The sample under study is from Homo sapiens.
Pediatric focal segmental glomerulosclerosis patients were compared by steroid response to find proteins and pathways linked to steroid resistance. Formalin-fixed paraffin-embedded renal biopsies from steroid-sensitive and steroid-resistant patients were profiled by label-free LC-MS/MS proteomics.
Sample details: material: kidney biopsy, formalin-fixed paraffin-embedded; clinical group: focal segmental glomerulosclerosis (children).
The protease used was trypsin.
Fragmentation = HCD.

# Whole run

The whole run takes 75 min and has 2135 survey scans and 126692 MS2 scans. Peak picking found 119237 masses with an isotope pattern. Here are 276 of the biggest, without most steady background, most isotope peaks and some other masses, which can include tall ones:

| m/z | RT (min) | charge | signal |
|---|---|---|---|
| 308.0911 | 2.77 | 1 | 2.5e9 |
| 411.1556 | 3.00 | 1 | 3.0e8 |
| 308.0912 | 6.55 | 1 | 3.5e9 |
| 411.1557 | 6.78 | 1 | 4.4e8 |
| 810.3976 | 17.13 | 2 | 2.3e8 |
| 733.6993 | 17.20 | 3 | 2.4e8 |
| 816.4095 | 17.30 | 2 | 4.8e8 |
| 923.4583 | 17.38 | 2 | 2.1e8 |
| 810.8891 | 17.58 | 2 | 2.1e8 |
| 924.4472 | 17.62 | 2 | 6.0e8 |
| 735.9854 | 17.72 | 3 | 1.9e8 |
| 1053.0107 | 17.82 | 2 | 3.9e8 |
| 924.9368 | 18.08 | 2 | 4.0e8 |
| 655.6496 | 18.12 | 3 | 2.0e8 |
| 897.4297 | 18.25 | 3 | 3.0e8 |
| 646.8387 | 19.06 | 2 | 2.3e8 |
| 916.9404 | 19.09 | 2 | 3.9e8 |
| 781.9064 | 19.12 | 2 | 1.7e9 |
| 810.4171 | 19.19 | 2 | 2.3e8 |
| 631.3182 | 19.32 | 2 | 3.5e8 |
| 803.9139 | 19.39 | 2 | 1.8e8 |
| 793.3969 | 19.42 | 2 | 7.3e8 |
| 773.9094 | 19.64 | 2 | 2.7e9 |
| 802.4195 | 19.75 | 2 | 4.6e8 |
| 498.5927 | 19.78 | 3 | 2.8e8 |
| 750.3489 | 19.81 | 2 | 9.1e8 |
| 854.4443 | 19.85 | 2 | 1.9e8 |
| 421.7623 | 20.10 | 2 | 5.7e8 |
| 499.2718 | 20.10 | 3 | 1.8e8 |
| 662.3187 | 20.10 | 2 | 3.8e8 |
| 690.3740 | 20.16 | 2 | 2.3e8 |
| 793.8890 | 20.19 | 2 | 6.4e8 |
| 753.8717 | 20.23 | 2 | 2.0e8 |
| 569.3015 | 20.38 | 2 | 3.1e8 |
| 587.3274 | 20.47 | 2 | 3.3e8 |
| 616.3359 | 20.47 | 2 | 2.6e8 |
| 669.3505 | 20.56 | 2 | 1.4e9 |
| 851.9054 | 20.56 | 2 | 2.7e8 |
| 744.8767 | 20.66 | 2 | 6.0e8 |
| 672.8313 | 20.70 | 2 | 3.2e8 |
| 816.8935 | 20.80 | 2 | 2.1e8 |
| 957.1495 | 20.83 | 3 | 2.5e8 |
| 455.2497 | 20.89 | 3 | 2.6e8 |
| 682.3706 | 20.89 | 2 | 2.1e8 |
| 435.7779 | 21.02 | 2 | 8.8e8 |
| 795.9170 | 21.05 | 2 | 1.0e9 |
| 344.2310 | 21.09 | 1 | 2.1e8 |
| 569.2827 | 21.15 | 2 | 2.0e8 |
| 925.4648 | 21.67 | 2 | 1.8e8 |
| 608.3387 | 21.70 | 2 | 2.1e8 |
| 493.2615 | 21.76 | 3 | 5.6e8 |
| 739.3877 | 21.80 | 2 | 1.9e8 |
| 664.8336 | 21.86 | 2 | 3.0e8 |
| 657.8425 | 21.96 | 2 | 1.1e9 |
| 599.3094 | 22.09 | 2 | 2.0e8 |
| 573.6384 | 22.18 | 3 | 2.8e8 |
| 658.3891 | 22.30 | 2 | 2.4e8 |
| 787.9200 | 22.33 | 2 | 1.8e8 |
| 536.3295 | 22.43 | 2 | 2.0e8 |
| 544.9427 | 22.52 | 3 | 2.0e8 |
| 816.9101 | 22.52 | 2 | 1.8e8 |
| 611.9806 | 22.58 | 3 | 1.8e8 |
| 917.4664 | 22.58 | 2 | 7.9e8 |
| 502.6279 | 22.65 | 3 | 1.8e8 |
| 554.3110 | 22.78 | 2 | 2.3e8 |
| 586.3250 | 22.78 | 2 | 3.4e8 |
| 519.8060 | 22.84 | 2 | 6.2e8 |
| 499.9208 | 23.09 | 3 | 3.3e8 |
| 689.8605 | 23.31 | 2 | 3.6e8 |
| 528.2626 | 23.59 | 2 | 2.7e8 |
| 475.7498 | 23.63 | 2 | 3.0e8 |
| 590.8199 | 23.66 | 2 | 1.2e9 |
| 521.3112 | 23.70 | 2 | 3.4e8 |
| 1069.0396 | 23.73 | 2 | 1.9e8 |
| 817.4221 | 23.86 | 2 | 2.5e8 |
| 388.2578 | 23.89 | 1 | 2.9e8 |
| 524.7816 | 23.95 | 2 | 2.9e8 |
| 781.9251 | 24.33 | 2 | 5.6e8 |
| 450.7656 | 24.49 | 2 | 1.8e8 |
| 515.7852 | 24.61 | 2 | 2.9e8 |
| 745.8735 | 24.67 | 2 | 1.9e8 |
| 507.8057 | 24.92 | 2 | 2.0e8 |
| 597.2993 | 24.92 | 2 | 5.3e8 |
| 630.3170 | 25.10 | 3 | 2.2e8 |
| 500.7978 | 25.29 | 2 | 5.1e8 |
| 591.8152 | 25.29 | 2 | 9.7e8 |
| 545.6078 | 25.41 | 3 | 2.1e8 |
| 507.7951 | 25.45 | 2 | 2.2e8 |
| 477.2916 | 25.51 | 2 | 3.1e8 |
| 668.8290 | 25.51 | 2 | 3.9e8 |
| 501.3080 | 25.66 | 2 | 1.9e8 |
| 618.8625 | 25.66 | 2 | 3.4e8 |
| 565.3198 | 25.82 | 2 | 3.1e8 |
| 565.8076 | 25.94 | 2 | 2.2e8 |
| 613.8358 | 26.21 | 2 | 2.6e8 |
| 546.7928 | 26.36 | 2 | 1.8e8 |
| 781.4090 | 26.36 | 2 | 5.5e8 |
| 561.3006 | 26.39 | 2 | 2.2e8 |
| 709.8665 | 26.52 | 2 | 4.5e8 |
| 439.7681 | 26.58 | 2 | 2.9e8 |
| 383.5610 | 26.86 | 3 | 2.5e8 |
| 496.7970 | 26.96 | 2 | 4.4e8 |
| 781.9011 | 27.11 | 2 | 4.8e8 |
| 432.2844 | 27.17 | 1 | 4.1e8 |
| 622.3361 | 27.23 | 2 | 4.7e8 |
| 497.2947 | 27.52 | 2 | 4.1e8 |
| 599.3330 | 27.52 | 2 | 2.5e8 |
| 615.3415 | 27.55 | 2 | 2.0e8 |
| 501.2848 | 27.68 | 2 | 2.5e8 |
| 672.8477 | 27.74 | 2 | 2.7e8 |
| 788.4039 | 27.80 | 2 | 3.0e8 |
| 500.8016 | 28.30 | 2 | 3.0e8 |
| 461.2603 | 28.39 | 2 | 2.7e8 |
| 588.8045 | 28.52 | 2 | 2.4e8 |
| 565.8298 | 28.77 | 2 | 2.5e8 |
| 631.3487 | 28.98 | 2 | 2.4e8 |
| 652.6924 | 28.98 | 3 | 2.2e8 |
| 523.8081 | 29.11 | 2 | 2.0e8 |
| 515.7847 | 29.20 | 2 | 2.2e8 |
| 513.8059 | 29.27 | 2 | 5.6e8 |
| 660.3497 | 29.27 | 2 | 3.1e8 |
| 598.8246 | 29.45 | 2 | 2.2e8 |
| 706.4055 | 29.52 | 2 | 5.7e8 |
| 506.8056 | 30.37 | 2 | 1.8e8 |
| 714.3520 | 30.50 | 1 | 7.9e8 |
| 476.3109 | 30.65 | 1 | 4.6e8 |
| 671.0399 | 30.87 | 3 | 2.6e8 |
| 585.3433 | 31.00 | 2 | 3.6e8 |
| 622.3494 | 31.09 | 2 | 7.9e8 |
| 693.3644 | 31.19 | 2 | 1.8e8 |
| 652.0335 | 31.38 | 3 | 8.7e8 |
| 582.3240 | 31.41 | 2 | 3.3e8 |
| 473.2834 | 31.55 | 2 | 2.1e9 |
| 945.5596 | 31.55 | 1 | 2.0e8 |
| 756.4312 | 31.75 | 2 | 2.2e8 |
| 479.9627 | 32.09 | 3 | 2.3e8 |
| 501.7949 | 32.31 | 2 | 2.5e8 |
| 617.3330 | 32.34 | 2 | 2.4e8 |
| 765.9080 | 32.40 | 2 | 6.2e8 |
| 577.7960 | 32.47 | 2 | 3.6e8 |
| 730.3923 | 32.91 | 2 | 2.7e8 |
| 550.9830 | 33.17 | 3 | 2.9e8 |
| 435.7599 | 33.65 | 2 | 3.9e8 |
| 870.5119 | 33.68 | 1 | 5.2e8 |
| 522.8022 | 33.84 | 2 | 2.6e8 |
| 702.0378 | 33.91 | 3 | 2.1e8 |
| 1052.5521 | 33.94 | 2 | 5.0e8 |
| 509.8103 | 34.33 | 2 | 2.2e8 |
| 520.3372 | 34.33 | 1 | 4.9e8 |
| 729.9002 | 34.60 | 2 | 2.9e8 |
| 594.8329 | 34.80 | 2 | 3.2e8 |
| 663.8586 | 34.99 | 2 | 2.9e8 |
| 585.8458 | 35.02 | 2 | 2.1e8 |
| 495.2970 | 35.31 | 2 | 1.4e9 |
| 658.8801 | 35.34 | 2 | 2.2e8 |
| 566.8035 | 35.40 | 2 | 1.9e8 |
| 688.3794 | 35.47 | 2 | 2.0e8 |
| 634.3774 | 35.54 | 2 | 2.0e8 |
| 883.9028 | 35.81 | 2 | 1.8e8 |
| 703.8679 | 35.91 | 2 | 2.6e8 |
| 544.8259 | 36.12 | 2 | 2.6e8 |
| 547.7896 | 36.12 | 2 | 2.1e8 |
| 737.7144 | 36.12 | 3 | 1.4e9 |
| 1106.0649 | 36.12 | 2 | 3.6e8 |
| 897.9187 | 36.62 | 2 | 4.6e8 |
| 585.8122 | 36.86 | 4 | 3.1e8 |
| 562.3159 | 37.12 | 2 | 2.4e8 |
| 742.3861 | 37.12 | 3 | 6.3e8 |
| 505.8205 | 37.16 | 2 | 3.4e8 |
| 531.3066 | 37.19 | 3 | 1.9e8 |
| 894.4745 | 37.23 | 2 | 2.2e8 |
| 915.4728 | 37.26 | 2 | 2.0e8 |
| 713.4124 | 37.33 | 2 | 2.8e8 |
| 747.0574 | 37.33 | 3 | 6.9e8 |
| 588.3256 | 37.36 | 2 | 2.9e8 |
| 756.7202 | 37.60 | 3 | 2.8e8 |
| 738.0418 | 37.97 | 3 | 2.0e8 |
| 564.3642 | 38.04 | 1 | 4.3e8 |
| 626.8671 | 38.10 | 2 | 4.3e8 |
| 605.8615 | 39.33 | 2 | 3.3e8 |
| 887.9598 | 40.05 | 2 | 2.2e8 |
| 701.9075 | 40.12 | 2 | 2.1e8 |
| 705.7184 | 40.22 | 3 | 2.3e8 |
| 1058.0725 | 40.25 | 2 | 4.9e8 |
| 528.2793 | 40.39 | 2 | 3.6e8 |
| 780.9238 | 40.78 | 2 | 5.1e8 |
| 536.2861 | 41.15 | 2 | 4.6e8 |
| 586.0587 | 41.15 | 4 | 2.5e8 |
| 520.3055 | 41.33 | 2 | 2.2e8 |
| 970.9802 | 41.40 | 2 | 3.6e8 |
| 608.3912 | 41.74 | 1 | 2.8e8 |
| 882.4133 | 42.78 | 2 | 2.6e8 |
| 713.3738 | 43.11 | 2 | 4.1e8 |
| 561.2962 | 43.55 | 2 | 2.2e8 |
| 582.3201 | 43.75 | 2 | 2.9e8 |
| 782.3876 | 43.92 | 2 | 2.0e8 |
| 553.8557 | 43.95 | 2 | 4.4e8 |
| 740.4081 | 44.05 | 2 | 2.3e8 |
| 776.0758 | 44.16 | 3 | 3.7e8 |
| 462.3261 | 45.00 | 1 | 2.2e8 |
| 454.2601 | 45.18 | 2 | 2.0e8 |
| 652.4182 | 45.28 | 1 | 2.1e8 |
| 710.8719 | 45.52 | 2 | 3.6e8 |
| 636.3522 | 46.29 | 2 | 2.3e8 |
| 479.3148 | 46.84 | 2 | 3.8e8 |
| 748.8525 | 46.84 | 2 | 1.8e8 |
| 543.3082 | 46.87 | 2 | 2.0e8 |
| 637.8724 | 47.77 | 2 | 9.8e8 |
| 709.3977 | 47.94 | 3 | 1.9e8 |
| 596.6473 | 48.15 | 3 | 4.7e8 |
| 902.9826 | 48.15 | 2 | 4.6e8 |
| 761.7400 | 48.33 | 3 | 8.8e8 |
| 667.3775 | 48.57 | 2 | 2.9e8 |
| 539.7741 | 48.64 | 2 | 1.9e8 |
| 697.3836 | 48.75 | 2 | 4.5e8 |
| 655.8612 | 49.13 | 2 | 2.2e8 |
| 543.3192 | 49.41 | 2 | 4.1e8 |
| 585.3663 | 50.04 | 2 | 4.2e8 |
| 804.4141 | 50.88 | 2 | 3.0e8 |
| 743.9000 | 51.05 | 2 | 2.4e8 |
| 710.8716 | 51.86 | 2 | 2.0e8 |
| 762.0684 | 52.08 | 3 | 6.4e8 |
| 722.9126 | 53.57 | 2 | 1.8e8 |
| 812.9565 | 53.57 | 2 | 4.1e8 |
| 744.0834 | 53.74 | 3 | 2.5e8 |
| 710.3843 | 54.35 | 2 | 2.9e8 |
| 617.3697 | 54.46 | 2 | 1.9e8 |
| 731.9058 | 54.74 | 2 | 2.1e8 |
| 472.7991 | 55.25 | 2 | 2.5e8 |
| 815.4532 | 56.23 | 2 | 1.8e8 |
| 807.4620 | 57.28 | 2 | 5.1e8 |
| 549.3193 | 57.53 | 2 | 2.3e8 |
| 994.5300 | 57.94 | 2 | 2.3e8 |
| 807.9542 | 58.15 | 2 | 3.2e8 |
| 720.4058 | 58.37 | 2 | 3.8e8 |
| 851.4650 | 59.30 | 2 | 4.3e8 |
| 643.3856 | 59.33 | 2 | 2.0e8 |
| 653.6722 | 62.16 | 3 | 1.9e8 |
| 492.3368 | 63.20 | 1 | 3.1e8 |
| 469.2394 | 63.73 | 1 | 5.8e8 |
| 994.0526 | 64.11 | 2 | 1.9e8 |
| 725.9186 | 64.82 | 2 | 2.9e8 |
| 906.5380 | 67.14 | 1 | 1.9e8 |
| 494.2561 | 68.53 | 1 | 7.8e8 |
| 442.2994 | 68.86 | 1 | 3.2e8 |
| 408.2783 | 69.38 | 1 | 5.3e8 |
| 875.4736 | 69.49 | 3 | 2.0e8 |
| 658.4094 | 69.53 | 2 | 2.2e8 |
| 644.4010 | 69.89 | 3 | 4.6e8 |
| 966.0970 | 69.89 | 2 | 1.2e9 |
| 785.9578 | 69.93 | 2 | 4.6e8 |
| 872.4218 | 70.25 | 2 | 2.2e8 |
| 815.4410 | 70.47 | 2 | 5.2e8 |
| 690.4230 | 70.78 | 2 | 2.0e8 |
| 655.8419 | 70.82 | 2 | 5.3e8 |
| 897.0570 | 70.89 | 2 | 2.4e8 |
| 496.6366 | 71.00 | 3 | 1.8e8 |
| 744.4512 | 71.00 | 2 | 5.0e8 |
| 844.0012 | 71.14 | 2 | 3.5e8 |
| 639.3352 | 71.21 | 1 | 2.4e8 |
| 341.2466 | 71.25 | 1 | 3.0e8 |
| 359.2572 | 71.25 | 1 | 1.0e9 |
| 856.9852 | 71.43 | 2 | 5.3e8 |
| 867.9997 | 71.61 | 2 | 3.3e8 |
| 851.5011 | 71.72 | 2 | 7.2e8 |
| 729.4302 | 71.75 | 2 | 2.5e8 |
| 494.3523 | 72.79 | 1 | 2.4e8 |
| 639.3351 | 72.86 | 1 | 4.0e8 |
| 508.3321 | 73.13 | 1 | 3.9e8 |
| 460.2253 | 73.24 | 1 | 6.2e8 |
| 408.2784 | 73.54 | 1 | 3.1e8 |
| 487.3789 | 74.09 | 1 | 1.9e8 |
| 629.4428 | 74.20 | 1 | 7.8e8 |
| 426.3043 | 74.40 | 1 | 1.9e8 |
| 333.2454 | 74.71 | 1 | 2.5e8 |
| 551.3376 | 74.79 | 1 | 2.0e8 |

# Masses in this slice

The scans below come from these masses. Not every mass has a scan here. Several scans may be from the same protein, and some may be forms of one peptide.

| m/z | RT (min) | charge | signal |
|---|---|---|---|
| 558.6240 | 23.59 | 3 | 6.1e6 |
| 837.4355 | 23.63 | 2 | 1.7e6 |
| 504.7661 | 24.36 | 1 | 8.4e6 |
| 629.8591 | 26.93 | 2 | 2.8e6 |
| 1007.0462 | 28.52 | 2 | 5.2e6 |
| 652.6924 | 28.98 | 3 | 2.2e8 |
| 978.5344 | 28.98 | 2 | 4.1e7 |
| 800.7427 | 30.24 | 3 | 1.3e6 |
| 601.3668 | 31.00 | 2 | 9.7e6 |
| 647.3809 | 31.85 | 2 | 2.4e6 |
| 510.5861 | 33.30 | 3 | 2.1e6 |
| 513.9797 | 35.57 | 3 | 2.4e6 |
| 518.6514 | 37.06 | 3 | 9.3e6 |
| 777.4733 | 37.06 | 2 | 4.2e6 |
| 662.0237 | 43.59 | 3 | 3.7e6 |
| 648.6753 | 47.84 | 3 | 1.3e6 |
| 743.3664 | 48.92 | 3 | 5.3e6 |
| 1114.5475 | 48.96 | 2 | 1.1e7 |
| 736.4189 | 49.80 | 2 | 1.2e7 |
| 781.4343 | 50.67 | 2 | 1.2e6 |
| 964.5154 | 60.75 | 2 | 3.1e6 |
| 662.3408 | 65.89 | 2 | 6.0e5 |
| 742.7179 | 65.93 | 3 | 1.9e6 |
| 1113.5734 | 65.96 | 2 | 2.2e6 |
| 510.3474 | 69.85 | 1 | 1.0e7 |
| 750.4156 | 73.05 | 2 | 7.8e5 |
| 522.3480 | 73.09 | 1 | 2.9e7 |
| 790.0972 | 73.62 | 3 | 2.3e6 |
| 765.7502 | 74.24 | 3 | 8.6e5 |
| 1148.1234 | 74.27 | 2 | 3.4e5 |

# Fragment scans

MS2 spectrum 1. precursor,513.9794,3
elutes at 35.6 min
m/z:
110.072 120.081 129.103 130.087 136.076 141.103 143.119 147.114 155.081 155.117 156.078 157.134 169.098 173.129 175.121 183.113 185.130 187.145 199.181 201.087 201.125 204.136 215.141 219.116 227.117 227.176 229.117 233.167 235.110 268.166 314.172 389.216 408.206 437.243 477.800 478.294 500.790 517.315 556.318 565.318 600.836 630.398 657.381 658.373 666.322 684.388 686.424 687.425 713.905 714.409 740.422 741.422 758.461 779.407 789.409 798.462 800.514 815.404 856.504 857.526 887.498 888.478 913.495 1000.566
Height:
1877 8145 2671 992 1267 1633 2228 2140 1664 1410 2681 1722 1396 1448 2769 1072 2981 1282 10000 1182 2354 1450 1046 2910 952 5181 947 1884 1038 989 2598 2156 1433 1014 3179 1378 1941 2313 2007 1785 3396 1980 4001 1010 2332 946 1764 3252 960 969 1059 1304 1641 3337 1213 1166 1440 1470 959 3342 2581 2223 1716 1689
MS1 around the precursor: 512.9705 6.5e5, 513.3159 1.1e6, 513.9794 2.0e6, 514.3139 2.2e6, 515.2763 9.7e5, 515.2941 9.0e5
Suggested sequence: ILLAELEQLKGQGK, probability 0.99
Protein: Vimentin (VIM, P08670)
Assigned peaks:
- 147.11: y1
- 204.14: y2
- 389.22: y4
- 517.32: y5
- 630.40: y6
- 758.46: y7
- 887.50: y8
- 500.79: y9^2
- 565.32: y10^2
- 600.84: y11^2
- 657.38: y12^2
- 227.18: b2
- 129.10: y1-H2O
- 130.09: y1-NH3
- 741.42: y7-NH3
- 556.32: y10-H2O^2
- 199.18: a2
- 314.17: int. LAE

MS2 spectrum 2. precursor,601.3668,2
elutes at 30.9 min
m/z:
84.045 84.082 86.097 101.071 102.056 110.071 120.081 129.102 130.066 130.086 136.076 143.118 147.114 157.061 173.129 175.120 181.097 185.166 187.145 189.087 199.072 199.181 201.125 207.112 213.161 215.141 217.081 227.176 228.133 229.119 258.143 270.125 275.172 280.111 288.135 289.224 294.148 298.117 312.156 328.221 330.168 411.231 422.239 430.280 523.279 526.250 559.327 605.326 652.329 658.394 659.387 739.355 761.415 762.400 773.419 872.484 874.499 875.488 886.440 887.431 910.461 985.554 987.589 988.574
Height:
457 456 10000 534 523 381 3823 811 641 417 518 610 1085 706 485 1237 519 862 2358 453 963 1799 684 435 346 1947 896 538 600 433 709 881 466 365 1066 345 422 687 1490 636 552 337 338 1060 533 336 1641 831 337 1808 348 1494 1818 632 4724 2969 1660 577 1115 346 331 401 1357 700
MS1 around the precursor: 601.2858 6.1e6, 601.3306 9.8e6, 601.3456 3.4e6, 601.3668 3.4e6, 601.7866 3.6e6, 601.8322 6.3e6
Suggested sequence: TLLIK[+27.9949]TVETR, probability 0.90
Protein: Vimentin (VIM, P08670)
Assigned peaks:
- 175.12: y1
- 605.33: y5
- 761.42: y6
- 874.50: y7
- 987.59: y8
- 215.14: b2
- 328.22: b3
- 187.15: a2
- 312.16: int. TVE-H2O
- 330.17: int. TVE
- 84.05: Imm-E-H2O
- 86.10: Imm-L/I
- 102.06: Imm-E

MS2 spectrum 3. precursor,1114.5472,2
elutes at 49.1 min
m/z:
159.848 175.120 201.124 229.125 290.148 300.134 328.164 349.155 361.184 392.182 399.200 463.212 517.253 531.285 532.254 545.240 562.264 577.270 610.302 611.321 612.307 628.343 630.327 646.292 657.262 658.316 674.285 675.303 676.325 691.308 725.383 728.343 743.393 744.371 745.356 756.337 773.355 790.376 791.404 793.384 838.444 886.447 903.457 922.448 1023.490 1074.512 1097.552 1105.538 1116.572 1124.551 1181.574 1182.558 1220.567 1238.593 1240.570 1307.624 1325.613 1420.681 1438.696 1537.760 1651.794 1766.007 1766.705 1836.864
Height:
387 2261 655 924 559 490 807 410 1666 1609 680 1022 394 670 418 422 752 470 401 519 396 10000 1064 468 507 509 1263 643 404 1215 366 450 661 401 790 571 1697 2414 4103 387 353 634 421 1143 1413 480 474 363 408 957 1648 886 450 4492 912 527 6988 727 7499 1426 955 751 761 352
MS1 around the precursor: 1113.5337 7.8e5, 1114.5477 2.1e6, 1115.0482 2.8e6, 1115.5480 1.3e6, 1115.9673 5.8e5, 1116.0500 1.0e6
Suggested sequence: DLYANNVLSGGTTMYPGIADR, probability 0.99
Protein: Actin, aortic smooth muscle (ACTA2, P62736) (or a close relative)
Assigned peaks:
- 175.12: y1
- 290.15: y2
- 361.18: y3
- 531.29: y5
- 628.34: y6
- 791.40: y7
- 922.45: y8
- 1023.49: y9
- 1124.55: y10
- 1181.57: y11
- 1238.59: y12
- 1325.61: y13
- 1438.70: y14
- 1537.76: y15
- 1651.79: y16
- 1836.86: y18
- 392.18: b3
- 463.21: b4
- 577.27: b5
- 691.31: b6
- 790.38: b7
- 903.46: b8
- 611.32: y6-NH3
- 1220.57: y12-H2O
- 1307.62: y13-H2O
- 1420.68: y14-H2O
- 674.29: b6-NH3
- 773.36: b7-NH3
- 886.45: b8-NH3
- 201.12: a2
- 1105.54: precursor-H2O^2
- 328.16: int. NNV
- 399.20: int. ANNV

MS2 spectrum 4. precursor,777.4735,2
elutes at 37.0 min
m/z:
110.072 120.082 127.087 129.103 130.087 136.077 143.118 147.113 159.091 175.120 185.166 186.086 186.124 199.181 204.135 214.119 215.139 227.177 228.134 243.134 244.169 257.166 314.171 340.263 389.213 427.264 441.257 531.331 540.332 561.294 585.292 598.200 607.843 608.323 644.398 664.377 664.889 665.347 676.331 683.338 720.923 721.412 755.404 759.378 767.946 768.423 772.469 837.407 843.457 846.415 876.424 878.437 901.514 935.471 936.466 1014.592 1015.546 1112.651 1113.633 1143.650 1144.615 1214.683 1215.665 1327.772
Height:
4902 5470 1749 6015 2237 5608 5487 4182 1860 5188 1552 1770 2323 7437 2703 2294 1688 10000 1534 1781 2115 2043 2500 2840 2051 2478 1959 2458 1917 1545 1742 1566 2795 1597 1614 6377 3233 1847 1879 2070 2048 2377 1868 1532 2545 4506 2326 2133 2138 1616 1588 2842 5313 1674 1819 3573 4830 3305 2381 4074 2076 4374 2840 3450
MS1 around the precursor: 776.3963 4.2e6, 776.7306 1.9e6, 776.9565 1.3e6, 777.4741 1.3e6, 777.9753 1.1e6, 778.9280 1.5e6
Against scan 1, the neutral mass is about 14.02 Da heavier. Shared peaks include that scan's b2, y1, y2 and y4. Moved by the same mass, divided by the ion's charge: that scan's y5 to 531.33, y7 to 772.47, y8 to 901.51, y11^2 to 607.84, y12^2 to 664.38.
Suggested sequence: ILLAELEQLK[+14.0157]GQGK, probability 0.90
Protein: Vimentin (VIM, P08670)
Assigned peaks:
- 147.11: y1
- 204.14: y2
- 389.21: y4
- 531.33: y5
- 644.40: y6
- 772.47: y7
- 901.51: y8
- 1014.59: y9
- 1143.65: y10
- 1214.68: y11
- 607.84: y11^2
- 1327.77: y12
- 664.38: y12^2
- 720.92: y13^2
- 227.18: b2
- 340.26: b3
- 540.33: b5
- 129.10: y1-H2O
- 130.09: y1-NH3
- 186.12: y2-H2O
- 199.18: a2
- 314.17: int. LAE

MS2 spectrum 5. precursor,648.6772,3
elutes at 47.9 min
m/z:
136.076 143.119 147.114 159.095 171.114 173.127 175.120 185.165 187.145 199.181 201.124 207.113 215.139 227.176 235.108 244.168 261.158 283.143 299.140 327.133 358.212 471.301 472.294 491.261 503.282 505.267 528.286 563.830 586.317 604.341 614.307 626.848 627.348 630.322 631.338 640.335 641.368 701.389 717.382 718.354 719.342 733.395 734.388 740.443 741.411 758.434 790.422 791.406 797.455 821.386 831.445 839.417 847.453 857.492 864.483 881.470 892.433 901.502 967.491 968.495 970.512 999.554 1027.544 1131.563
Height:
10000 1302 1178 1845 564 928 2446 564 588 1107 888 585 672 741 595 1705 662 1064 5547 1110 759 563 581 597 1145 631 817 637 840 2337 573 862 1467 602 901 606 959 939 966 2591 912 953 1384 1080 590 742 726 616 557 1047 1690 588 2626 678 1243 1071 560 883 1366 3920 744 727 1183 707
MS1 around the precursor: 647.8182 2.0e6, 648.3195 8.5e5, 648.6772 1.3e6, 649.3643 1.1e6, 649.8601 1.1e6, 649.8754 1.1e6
Suggested sequence: IPVM[+15.9949]ALVGNDAGWTQISR, probability 0.90
Protein: 2-hydroxyacyl-CoA lyase 2 (ILVBL, A1L0T0)
Assigned peaks:
- 175.12: y1
- 604.34: y5
- 790.42: y6
- 847.45: y7
- 528.29: b5
- 641.37: b6
- 740.44: b7
- 797.46: b8
- 358.21: y3-NH3
- 159.10: Imm-W

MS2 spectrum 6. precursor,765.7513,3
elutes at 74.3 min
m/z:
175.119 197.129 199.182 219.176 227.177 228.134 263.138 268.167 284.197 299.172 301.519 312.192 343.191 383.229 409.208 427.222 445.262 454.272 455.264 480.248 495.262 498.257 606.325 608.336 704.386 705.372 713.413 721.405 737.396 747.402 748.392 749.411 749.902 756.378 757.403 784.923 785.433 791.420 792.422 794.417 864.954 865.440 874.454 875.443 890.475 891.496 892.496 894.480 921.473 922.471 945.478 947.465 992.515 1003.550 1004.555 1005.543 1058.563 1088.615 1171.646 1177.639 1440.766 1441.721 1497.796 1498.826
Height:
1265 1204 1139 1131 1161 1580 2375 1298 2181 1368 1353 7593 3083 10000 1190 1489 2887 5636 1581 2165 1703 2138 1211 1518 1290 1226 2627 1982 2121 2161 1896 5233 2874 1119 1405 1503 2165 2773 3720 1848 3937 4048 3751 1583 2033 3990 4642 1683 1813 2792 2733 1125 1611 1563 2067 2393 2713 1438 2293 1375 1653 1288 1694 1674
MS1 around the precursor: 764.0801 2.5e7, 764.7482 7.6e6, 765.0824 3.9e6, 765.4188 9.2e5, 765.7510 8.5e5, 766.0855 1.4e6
Suggested sequence: [+27.9949]-GLIAAIC[+57.0215]AGPTALLAHEIGFGSK, probability 0.85
Protein: Parkinson disease protein 7 (PARK7, Q99497)
Assigned peaks:
- 495.26: y5
- 608.34: y6
- 737.40: y7
- 874.45: y8
- 945.48: y9
- 1058.56: y10
- 1171.65: y11
- 1440.77: y14
- 1497.80: y15
- 749.41: y15^2
- 784.92: y16^2
- 864.95: y17^2
- 921.47: y18^2
- 992.52: y20^2
- 312.19: b3
- 383.23: b4
- 454.27: b5
- 284.20: a3

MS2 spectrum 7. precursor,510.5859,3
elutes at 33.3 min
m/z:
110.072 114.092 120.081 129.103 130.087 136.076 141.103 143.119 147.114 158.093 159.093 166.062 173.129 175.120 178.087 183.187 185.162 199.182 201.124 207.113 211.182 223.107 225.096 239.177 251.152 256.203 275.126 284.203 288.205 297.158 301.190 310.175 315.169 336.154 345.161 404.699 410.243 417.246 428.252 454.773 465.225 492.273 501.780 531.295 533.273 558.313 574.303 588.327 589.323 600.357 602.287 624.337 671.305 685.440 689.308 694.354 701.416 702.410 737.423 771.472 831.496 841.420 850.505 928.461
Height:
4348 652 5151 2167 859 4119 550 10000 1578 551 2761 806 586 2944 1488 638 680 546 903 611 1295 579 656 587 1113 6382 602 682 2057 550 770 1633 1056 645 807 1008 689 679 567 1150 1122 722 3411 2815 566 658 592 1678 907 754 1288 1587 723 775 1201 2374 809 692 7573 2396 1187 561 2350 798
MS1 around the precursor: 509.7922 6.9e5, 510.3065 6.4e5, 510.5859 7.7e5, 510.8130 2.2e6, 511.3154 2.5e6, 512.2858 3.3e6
Suggested sequence: [+27.9949]-IWHHSFYNELR, probability 0.85
Protein: Actin, aortic smooth muscle (ACTA2, P62736) (or a close relative)
Assigned peaks:
- 175.12: y1
- 288.21: y2
- 417.25: y3
- 531.30: y4
- 694.35: y5
- 841.42: y6
- 928.46: y7
- 465.23: b3
- 602.29: b4
- 689.31: b5
- 345.16: b5^2
- 158.09: y1-NH3
- 671.31: b5-H2O
- 336.15: b5-H2O^2
- 114.09: a1
- 110.07: Imm-H
- 120.08: Imm-F
- 136.08: Imm-Y
- 159.09: Imm-W

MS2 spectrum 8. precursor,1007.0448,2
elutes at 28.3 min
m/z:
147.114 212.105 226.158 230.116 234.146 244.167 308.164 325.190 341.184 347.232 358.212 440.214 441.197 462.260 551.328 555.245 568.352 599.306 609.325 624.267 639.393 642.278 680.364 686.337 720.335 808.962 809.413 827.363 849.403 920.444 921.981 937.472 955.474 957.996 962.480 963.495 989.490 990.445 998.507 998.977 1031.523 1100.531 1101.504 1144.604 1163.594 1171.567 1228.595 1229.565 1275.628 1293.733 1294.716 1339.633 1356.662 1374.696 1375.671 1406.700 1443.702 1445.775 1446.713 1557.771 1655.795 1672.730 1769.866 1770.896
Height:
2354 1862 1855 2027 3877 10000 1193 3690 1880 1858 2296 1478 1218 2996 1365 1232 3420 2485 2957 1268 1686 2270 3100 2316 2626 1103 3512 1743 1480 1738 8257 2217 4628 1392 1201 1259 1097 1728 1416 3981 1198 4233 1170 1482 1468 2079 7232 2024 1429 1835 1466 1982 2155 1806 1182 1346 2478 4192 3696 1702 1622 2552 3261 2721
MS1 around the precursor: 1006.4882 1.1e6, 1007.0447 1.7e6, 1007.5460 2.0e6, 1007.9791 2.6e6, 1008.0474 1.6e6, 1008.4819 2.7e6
Suggested sequence: VAPEEH[+57.0215]PTLLTEAPLNPK, probability 0.45; or [+57.0215]-VAPEEHPTLLTEAPLNPK, probability 0.15; or VAPE[+57.0215]EHPTLLTEAPLNPK, probability 0.05
The peaks do not settle the modification site.
Protein: Actin, aortic smooth muscle (ACTA2, P62736) (or a close relative), if the peptide is right
Assigned peaks, assuming the first:
- 147.11: y1
- 244.17: y2
- 358.21: y3
- 568.35: y5
- 639.39: y6
- 1293.73: y12
- 921.98: y16^2
- 720.34: b6
- 1031.52: b9
- 1144.60: b10
- 1374.70: b12
- 226.16: y2-H2O
- 341.18: y3-NH3
- 551.33: y5-NH3
- 325.19: int. PLN

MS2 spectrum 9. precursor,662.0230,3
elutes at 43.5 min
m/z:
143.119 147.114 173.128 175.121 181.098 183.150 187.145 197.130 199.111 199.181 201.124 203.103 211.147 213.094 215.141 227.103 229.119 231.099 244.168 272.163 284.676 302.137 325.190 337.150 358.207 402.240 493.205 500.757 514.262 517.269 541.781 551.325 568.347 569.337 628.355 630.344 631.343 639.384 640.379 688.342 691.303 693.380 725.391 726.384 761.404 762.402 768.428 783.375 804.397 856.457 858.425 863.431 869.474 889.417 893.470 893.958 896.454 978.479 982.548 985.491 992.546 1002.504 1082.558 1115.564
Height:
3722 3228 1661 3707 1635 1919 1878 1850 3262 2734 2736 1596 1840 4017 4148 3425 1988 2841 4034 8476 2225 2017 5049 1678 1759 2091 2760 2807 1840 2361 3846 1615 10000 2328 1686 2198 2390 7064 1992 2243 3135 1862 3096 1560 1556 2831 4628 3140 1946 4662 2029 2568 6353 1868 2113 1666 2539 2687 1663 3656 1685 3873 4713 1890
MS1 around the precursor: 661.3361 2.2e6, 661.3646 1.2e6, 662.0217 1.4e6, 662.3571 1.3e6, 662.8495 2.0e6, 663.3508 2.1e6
Suggested sequence: [+27.9949]-VAPEEHPTLLTEAPLNPK, probability 0.80
Protein: Actin, aortic smooth muscle (ACTA2, P62736) (or a close relative), if the peptide is right
Assigned peaks:
- 147.11: y1
- 244.17: y2
- 358.21: y3
- 568.35: y5
- 284.68: y5^2
- 639.38: y6
- 768.43: y7
- 869.47: y8
- 982.55: y9
- 893.47: y16^2
- 199.11: b2
- 691.30: b6
- 889.42: b8
- 1002.50: b9
- 1115.56: b10
- 551.33: y5-NH3
- 181.10: b2-H2O
- 337.15: b6-H2O^2
- 302.14: int. TEA
- 325.19: int. PLN
- 493.21: int. PEEH

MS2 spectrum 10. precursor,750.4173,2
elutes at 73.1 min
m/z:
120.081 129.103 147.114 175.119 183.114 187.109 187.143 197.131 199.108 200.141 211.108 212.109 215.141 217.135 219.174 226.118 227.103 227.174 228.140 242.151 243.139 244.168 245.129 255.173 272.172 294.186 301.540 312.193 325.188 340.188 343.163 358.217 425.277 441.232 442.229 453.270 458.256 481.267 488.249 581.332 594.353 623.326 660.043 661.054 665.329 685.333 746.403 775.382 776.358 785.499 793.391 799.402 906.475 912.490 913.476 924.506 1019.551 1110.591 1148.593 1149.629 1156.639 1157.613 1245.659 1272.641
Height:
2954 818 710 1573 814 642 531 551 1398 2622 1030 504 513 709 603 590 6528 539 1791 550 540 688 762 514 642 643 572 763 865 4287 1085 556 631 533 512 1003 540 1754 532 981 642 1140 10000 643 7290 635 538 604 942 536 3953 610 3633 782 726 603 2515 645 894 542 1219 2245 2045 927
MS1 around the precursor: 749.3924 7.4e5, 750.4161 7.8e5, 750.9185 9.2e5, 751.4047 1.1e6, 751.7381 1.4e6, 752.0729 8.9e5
Suggested sequence: [+27.9949]-LLPELLQPYTER, probability 0.85
Protein: Bifunctional coenzyme A synthase (COASY, Q13057)
Assigned peaks:
- 175.12: y1
- 665.33: y5
- 793.39: y6
- 906.48: y7
- 1019.55: y8
- 1148.59: y9
- 1245.66: y10
- 623.33: y10^2
- 255.17: b2
- 481.27: b4
- 594.35: b5
- 775.38: y6-H2O
- 776.36: y6-NH3
- 227.17: a2
- 453.27: a4
- 340.19: int. LPE
- 581.33: int. PELLQ

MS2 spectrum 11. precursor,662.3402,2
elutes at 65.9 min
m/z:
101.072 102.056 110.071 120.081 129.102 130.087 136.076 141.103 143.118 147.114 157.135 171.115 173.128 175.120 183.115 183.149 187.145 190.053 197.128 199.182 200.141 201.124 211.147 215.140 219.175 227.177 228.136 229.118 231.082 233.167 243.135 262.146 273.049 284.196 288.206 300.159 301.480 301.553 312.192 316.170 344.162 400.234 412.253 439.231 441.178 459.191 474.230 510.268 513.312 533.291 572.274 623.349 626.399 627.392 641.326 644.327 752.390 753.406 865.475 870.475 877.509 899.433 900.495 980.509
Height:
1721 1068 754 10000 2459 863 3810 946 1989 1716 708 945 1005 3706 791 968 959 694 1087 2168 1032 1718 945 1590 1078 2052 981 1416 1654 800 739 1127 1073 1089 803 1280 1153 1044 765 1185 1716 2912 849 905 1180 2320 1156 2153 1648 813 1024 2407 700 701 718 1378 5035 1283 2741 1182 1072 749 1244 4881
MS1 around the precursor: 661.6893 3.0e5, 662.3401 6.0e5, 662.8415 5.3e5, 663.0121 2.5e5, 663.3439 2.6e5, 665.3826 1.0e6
Suggested sequence: [+27.9949]-MALDIEIATYR, probability 0.85
Protein: Vimentin (VIM, P08670) (or a close relative)
Assigned peaks:
- 175.12: y1
- 439.23: y3
- 510.27: y4
- 623.35: y5
- 752.39: y6
- 865.48: y7
- 980.51: y8
- 231.08: b2
- 344.16: b3
- 459.19: b4
- 572.27: b5
- 441.18: b4-H2O
- 316.17: a3
- 102.06: Imm-E
- 136.08: Imm-Y

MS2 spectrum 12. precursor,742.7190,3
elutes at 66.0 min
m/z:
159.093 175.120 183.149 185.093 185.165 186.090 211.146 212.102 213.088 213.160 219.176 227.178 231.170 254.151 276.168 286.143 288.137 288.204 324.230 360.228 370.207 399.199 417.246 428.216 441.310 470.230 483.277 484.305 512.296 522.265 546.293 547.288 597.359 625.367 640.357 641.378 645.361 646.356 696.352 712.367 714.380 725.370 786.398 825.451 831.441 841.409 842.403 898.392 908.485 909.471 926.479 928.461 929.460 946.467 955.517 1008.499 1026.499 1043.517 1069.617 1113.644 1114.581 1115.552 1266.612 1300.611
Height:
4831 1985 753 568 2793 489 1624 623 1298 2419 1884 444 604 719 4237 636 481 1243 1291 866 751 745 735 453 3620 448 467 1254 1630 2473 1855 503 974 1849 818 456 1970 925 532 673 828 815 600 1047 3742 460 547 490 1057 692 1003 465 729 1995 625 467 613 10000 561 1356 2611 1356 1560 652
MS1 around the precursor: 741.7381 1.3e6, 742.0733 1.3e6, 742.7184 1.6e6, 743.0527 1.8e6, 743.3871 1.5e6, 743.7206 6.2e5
Suggested sequence: LVEGLQGQTWAPDWVEELR, probability 0.99
Protein: 2-hydroxyacyl-CoA lyase 2 (ILVBL, A1L0T0)
Assigned peaks:
- 175.12: y1
- 288.20: y2
- 417.25: y3
- 546.29: y4
- 645.36: y5
- 831.44: y6
- 946.47: y7
- 1043.52: y8
- 522.27: y8^2
- 213.16: b2
- 825.45: b8
- 928.46: y7-H2O
- 1026.50: y8-NH3
- 908.49: b9-H2O
- 909.47: b9-NH3
- 185.17: a2
- 185.09: int. PD-CO
- 186.09: int. QG
- 213.09: int. PD
- 286.14: int. VEG
- 288.14: int. TW
- 428.22: int. EGLQ
- 159.09: Imm-W

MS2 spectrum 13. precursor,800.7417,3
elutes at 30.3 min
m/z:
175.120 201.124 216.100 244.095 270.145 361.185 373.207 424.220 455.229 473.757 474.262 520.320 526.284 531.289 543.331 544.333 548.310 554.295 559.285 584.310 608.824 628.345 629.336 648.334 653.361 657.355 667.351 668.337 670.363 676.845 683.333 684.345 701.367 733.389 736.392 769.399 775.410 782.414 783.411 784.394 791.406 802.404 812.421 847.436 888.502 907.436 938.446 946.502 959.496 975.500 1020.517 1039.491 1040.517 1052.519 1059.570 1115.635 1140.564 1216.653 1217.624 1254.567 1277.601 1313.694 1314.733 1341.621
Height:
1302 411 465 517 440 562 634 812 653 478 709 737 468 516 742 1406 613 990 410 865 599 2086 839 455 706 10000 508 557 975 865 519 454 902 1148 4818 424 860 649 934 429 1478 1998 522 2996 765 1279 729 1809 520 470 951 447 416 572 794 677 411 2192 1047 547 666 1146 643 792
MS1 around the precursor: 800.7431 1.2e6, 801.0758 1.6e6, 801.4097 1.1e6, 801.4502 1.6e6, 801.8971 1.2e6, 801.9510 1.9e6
Suggested sequence: unassigned

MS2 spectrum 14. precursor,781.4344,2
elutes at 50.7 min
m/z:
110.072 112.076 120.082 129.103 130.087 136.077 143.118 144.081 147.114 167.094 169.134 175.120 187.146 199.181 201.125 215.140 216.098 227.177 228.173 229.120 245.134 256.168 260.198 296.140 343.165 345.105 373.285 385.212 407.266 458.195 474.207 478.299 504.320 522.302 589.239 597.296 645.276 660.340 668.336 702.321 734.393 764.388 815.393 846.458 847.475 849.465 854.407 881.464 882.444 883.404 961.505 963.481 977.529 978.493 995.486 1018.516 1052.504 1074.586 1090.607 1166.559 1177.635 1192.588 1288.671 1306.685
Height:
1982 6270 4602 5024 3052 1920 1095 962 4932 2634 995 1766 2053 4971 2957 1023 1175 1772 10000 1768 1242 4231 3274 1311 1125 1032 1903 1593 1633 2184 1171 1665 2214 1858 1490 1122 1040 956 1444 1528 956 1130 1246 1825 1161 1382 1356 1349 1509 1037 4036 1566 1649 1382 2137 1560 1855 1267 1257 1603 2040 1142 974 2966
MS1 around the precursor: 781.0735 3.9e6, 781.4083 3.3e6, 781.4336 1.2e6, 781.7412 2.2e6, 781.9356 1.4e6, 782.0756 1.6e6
Suggested sequence: K[+27.9949]VESLQEEIAFLK, probability 0.90
Protein: Vimentin (VIM, P08670)
Assigned peaks:
- 147.11: y1
- 260.20: y2
- 407.27: y3
- 478.30: y4
- 849.47: y7
- 977.53: y8
- 1090.61: y9
- 1177.64: y10
- 1306.69: y11
- 256.17: b2
- 385.21: b3
- 130.09: y1-NH3
- 1288.67: y11-H2O
- 129.10: a1
- 228.17: a2
- 120.08: Imm-F

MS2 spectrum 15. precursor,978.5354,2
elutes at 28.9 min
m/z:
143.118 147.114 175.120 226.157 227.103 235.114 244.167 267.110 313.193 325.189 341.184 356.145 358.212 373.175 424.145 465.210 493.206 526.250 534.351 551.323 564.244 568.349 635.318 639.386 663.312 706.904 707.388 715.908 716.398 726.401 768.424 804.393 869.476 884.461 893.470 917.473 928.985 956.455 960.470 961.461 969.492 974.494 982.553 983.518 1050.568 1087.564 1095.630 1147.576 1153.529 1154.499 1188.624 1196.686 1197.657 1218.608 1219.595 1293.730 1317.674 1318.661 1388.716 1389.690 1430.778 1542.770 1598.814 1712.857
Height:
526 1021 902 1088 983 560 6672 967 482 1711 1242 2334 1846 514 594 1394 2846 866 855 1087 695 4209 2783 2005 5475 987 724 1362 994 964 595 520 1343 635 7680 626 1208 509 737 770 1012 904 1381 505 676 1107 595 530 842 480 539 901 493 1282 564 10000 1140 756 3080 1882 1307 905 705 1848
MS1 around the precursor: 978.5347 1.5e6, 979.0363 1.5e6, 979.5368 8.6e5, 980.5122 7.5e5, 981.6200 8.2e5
Suggested sequence: VAPEEHPTLLTEAPLNPK, probability 0.99
Protein: Actin, aortic smooth muscle (ACTA2, P62736) (or a close relative)
Assigned peaks:
- 147.11: y1
- 244.17: y2
- 358.21: y3
- 568.35: y5
- 639.39: y6
- 768.42: y7
- 869.48: y8
- 982.55: y9
- 1095.63: y10
- 1196.69: y11
- 1293.73: y12
- 1430.78: y13
- 715.91: y13^2
- 893.47: y16^2
- 928.99: y17^2
- 526.25: b5
- 663.31: b6
- 974.49: b9
- 1087.56: b10
- 1188.62: b11
- 1317.67: b12
- 1388.72: b13
- 1598.81: b15
- 1712.86: b16
- 341.18: y3-NH3
- 551.32: y5-NH3
- 706.90: y13-H2O^2
- 707.39: y13-NH3^2
- 884.46: y16-H2O^2
- 143.12: a2
- 635.32: a6
- 227.10: int. PE
- 267.11: int. EH
- 325.19: int. PLN
- 356.15: int. PEE
- 465.21: int. EHPT
- 493.21: int. PEEH

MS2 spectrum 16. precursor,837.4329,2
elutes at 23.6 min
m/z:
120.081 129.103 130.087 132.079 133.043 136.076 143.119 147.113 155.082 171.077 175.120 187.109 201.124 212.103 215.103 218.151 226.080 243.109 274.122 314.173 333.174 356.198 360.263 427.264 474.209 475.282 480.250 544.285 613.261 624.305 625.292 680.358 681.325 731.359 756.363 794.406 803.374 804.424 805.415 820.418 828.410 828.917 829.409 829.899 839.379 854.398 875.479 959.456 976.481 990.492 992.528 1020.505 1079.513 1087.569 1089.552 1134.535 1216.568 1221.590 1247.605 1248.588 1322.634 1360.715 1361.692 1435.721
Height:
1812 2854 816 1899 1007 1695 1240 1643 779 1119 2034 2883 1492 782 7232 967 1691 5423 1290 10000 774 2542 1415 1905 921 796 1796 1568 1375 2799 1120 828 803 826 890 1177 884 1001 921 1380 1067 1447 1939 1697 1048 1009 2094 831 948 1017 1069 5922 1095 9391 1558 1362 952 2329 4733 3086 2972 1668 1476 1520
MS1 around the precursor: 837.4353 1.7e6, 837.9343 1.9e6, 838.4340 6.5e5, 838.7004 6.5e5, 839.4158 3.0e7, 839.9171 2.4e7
Suggested sequence: DVVIC[+57.0215]PDASLEDAK[+14.0157]K, probability 0.85
Protein: Parkinson disease protein 7 (PARK7, Q99497)
Assigned peaks:
- 147.11: y1
- 360.26: y3
- 475.28: y4
- 875.48: y8
- 990.49: y9
- 1087.57: y10
- 544.29: y10^2
- 1247.61: y11
- 624.31: y11^2
- 215.10: b2
- 314.17: b3
- 427.26: b4
- 129.10: y1-H2O
- 130.09: y1-NH3
- 187.11: a2
- 828.41: precursor-H2O^2
- 828.92: precursor-NH3^2
- 201.12: int. SL
- 274.12: int. IC[+57.0215]
- 133.04: Imm-C(cam)

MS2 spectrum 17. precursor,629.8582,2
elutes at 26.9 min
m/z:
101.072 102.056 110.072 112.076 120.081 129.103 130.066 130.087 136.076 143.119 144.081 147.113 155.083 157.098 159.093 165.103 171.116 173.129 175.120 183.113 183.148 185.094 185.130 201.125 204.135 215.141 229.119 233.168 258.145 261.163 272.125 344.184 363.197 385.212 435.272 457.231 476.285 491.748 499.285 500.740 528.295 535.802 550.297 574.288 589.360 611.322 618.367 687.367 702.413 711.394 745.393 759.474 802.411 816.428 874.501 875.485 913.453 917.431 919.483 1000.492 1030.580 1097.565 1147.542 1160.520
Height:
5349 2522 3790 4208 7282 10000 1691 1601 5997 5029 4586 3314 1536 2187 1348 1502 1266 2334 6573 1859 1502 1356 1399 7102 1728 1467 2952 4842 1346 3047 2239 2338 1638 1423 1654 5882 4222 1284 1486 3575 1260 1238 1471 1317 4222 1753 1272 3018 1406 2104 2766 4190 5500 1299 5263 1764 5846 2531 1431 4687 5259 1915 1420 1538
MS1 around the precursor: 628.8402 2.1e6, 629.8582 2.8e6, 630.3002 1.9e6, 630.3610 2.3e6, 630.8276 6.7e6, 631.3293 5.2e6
Suggested sequence: VEK[+27.9949]DGLILTSR, probability 0.90
Protein: Parkinson disease protein 7 (PARK7, Q99497)
Assigned peaks:
- 175.12: y1
- 363.20: y3
- 476.29: y4
- 589.36: y5
- 759.47: y7
- 874.50: y8
- 1030.58: y9
- 229.12: b2
- 385.21: b3
- 499.29: b9^2
- 201.13: a2
- 102.06: Imm-E

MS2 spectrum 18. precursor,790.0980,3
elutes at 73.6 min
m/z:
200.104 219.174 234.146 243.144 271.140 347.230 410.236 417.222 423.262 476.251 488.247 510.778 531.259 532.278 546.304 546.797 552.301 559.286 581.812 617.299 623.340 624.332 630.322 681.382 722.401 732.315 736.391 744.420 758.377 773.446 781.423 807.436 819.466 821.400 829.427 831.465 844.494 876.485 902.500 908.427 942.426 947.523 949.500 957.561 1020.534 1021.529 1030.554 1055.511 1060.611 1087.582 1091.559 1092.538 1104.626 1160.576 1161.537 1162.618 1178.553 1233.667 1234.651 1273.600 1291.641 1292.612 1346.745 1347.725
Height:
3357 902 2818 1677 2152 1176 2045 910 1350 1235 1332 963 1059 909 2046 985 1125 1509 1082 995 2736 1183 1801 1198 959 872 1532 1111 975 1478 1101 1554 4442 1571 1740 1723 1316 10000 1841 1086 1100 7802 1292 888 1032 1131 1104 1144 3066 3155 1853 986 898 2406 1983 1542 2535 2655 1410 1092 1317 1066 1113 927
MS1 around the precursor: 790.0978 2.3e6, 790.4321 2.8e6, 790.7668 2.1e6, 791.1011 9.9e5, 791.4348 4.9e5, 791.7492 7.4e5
Suggested sequence: N[+0.9840]AQMAQSPILLLGGAASTLLQNR, probability 0.55; or NAQMAQ[+0.9840]SPILLLGGAASTLLQNR, probability 0.05
The peaks do not settle the modification site.
Protein: 2-hydroxyacyl-CoA lyase 2 (ILVBL, A1L0T0), if the peptide is right
Assigned peaks, assuming the first:
- 417.22: y3
- 831.47: y7
- 902.50: y8
- 1030.55: y10
- 1087.58: y11
- 942.43: b9
- 1055.51: b10

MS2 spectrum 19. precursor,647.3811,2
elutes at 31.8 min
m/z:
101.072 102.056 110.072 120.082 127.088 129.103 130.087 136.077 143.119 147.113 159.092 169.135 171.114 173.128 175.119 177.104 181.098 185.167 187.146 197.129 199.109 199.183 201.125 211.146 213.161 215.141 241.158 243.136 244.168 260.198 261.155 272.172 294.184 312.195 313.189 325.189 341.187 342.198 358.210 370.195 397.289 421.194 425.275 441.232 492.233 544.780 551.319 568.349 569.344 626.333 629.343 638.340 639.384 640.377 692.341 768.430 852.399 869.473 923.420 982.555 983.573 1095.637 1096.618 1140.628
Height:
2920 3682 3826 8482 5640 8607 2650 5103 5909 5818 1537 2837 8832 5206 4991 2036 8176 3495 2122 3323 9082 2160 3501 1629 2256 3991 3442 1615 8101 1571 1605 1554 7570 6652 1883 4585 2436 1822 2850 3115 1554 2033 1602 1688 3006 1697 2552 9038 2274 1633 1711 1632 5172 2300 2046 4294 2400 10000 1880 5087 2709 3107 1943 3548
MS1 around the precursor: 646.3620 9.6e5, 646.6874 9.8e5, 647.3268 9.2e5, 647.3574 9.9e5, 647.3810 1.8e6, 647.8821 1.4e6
Relative to scan 15, the neutral mass is about 662.31 Da lighter. Shared peaks include scan 15's y2, y3, y5, y6, y7, y8, y9 and y10.
Suggested sequence: PTLLTEAPLNPK, probability 0.99
Protein: Actin, aortic smooth muscle (ACTA2, P62736) (or a close relative)
Assigned peaks:
- 147.11: y1
- 244.17: y2
- 358.21: y3
- 568.35: y5
- 639.38: y6
- 768.43: y7
- 869.47: y8
- 982.56: y9
- 1095.64: y10
- 199.11: b2
- 312.20: b3
- 425.28: b4
- 129.10: y1-H2O
- 130.09: y1-NH3
- 341.19: y3-NH3
- 551.32: y5-NH3
- 181.10: b2-H2O
- 294.18: b3-H2O
- 171.11: a2
- 187.15: int. TL-CO
- 197.13: int. TL-H2O
- 211.15: int. PL
- 215.14: int. TL
- 325.19: int. PLN
- 102.06: Imm-E

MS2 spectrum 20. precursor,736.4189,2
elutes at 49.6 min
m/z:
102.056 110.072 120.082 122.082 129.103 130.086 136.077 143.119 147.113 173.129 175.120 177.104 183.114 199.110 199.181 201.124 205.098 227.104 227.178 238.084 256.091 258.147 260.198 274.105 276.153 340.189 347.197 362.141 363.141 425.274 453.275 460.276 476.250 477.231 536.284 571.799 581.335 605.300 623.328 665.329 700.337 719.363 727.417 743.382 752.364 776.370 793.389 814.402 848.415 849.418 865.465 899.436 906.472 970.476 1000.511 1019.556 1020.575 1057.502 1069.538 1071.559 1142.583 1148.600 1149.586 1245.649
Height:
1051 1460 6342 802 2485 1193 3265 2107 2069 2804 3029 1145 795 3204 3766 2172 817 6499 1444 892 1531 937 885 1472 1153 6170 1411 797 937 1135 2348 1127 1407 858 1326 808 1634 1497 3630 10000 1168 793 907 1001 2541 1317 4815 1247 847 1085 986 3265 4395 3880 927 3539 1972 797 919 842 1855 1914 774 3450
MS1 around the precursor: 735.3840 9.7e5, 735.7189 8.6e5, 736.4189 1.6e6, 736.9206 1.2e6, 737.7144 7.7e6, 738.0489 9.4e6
Against scan 10, the neutral mass is about 28.00 Da lighter. Recurring here: scan 10's y1, y5, y6, y7, y8, y9, y10 and y10^2. Moved by the same mass: scan 10's b2 to 227.18, b4 to 453.28.
Suggested sequence: LLPELLQPYTER, probability 0.99
Protein: Bifunctional coenzyme A synthase (COASY, Q13057)
Assigned peaks:
- 175.12: y1
- 665.33: y5
- 793.39: y6
- 906.47: y7
- 1019.56: y8
- 1148.60: y9
- 1245.65: y10
- 623.33: y10^2
- 227.18: b2
- 453.28: b4
- 199.18: a2
- 340.19: int. LPE
- 581.34: int. PELLQ
- 102.06: Imm-E
- 136.08: Imm-Y

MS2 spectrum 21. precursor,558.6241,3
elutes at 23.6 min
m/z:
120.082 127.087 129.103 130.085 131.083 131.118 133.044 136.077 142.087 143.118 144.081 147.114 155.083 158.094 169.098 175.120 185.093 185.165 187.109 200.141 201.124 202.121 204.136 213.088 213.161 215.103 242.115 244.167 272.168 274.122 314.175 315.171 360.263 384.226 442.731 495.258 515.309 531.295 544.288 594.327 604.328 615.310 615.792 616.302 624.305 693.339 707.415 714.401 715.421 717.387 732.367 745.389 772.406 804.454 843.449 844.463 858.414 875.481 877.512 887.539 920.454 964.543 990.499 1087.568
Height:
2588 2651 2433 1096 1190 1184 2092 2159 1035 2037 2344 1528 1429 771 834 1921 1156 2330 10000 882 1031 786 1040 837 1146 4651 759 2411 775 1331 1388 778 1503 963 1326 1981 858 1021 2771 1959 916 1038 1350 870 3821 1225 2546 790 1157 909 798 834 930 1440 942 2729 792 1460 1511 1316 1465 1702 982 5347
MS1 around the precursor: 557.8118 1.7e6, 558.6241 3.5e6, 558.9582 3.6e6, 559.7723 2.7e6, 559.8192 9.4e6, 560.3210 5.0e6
Same neutral mass as scan 16, at another charge and at about the same time. Recurring here: scan 16's b3, y1, y3, y8, y9, y10, y10^2 and y11^2.
Suggested sequence: DVVIC[+57.0215]PDASLEDAK[+14.0157]K, probability 0.85
Protein: Parkinson disease protein 7 (PARK7, Q99497)
Assigned peaks:
- 147.11: y1
- 360.26: y3
- 604.33: y5
- 804.45: y7
- 875.48: y8
- 990.50: y9
- 1087.57: y10
- 544.29: y10^2
- 624.31: y11^2
- 215.10: b2
- 314.18: b3
- 129.10: y1-H2O
- 130.09: y1-NH3
- 615.31: y11-H2O^2
- 615.79: y11-NH3^2
- 187.11: a2
- 133.04: Imm-C(cam)

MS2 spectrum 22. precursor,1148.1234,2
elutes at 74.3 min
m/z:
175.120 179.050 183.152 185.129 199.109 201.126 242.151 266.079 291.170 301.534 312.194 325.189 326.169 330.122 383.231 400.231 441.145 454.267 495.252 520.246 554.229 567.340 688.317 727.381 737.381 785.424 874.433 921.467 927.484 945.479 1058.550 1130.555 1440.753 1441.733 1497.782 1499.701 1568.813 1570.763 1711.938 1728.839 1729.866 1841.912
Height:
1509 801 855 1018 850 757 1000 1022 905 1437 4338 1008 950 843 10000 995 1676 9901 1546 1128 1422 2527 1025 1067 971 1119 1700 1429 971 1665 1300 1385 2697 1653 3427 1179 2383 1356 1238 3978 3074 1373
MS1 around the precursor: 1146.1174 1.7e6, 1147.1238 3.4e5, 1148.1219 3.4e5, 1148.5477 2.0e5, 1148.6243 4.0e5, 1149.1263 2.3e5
Same neutral mass as scan 6, at another charge and at about the same time. Shared peaks include scan 6's b4, b5, y5, y7, y9, y10, y15 and y18^2.
Suggested sequence: [+27.9949]-GLIAAIC[+57.0215]AGPTALLAHEIGFGSK, probability 0.90
Protein: Parkinson disease protein 7 (PARK7, Q99497)
Assigned peaks:
- 291.17: y3
- 495.25: y5
- 737.38: y7
- 874.43: y8
- 945.48: y9
- 1058.55: y10
- 1497.78: y15
- 1568.81: y16
- 921.47: y18^2
- 199.11: b2
- 312.19: b3
- 383.23: b4
- 454.27: b5
- 567.34: b6
- 727.38: b7
- 927.48: y9-H2O
- 185.13: int. IA

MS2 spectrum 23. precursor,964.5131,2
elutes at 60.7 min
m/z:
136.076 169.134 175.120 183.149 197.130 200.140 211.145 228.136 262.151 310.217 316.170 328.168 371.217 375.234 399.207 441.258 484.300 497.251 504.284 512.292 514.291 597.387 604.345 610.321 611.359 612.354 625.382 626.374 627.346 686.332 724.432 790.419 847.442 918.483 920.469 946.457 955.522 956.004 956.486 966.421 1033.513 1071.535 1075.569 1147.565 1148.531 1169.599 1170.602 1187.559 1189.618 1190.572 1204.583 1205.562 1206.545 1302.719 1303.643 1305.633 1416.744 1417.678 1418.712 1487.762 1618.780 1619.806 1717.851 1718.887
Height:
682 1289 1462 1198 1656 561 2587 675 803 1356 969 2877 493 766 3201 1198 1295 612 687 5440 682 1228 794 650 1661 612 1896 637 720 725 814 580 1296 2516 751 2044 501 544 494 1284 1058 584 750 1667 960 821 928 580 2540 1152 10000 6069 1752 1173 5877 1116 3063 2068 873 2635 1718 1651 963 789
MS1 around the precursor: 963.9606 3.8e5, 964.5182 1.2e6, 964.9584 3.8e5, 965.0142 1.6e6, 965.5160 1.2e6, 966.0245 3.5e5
Compared with scan 5, the neutral mass is about 16.00 Da lighter. The peaks in common include that scan's y1, y5, y6 and y7. Moved by the same mass: that scan's b5 to 512.29, b6 to 625.38, b7 to 724.43.
Suggested sequence: IPVMALVGNDAGWTQISR, probability 0.99
Protein: 2-hydroxyacyl-CoA lyase 2 (ILVBL, A1L0T0)
Assigned peaks:
- 175.12: y1
- 262.15: y2
- 375.23: y3
- 604.35: y5
- 790.42: y6
- 847.44: y7
- 918.48: y8
- 1033.51: y9
- 1147.57: y10
- 1204.58: y11
- 1303.64: y12
- 1416.74: y13
- 1487.76: y14
- 1618.78: y15
- 1717.85: y16
- 211.15: b2
- 310.22: b3
- 441.26: b4
- 512.29: b5
- 625.38: b6
- 724.43: b7
- 1187.56: y11-NH3
- 183.15: a2
- 484.30: a5
- 956.00: precursor-NH3^2
- 169.13: int. PV-CO
- 197.13: int. PV
- 316.17: int. MAL
- 328.17: int. PVM
- 399.21: int. PVMA
- 611.36: int. PVMALV

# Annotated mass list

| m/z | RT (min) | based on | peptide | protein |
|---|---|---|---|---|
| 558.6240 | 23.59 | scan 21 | DVVIC[+57.0215]PDASLEDAK[+14.0157]K | PARK7 |
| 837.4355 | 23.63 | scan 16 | DVVIC[+57.0215]PDASLEDAK[+14.0157]K | PARK7 |
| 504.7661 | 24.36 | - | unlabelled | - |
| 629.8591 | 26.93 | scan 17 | VEK[+27.9949]DGLILTSR | PARK7 |
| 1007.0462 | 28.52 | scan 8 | VAPEEH[+57.0215]PTLLTEAPLNPK (only a guess) | ACTA2 (or a close relative), if the peptide is right |
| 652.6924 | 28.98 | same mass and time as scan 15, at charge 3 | VAPEEHPTLLTEAPLNPK | ACTA2 (or a close relative) |
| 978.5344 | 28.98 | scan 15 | VAPEEHPTLLTEAPLNPK | ACTA2 (or a close relative) |
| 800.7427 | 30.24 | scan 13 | unlabelled | - |
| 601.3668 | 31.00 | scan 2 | TLLIK[+27.9949]TVETR | VIM |
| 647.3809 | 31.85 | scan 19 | PTLLTEAPLNPK | ACTA2 (or a close relative) |
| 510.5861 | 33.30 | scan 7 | [+27.9949]-IWHHSFYNELR | ACTA2 (or a close relative) |
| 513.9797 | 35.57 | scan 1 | ILLAELEQLKGQGK | VIM |
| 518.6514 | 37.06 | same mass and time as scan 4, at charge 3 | ILLAELEQLK[+14.0157]GQGK | VIM |
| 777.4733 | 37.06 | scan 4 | ILLAELEQLK[+14.0157]GQGK | VIM |
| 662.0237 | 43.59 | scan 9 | [+27.9949]-VAPEEHPTLLTEAPLNPK (uncertain) | ACTA2 (or a close relative), if the peptide is right |
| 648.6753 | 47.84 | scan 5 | IPVM[+15.9949]ALVGNDAGWTQISR | ILVBL |
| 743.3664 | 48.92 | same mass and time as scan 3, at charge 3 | DLYANNVLSGGTTMYPGIADR | ACTA2 (or a close relative) |
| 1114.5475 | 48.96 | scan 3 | DLYANNVLSGGTTMYPGIADR | ACTA2 (or a close relative) |
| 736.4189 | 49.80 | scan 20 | LLPELLQPYTER | COASY |
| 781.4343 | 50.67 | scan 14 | K[+27.9949]VESLQEEIAFLK | VIM |
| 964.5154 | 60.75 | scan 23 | IPVMALVGNDAGWTQISR | ILVBL |
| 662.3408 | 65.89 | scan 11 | [+27.9949]-MALDIEIATYR | VIM (or a close relative) |
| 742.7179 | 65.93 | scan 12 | LVEGLQGQTWAPDWVEELR | ILVBL |
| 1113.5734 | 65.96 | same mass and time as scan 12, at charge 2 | LVEGLQGQTWAPDWVEELR | ILVBL |
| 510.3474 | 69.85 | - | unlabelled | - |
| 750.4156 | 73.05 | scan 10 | [+27.9949]-LLPELLQPYTER | COASY |
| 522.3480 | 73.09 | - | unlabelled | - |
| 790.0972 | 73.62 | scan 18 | N[+0.9840]AQMAQSPILLLGGAASTLLQNR (uncertain) | ILVBL, if the peptide is right |
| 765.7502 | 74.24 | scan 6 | [+27.9949]-GLIAAIC[+57.0215]AGPTALLAHEIGFGSK | PARK7 |
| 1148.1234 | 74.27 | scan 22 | [+27.9949]-GLIAAIC[+57.0215]AGPTALLAHEIGFGSK | PARK7 |

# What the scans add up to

- Scans 1, 2, 4, 11 and 14: 4 peptides of Vimentin (VIM, P08670). These scans cover residues 130-143, 223-235, 391-401 and 441-450 of its 466 residues. 1 of the peptides could also come from a close relative.
- Scans 3, 7, 15 and 19: 4 peptides of Actin, aortic smooth muscle (ACTA2, P62736). These scans cover residues 87-115 and 294-314 of its 377 residues. Each could also come from a close relative. Scans 8 and 9 may belong here too.
- Scans 5, 12 and 23: 2 peptides of 2-hydroxyacyl-CoA lyase 2 (ILVBL, A1L0T0). These scans cover residues 405-423 and 539-556 of its 632 residues. Scan 18 may belong here too.
- Scans 6, 16, 17, 21 and 22: 3 peptides of Parkinson disease protein 7 (PARK7, Q99497). These scans cover residues 49-63, 100-122 and 146-156 of its 189 residues.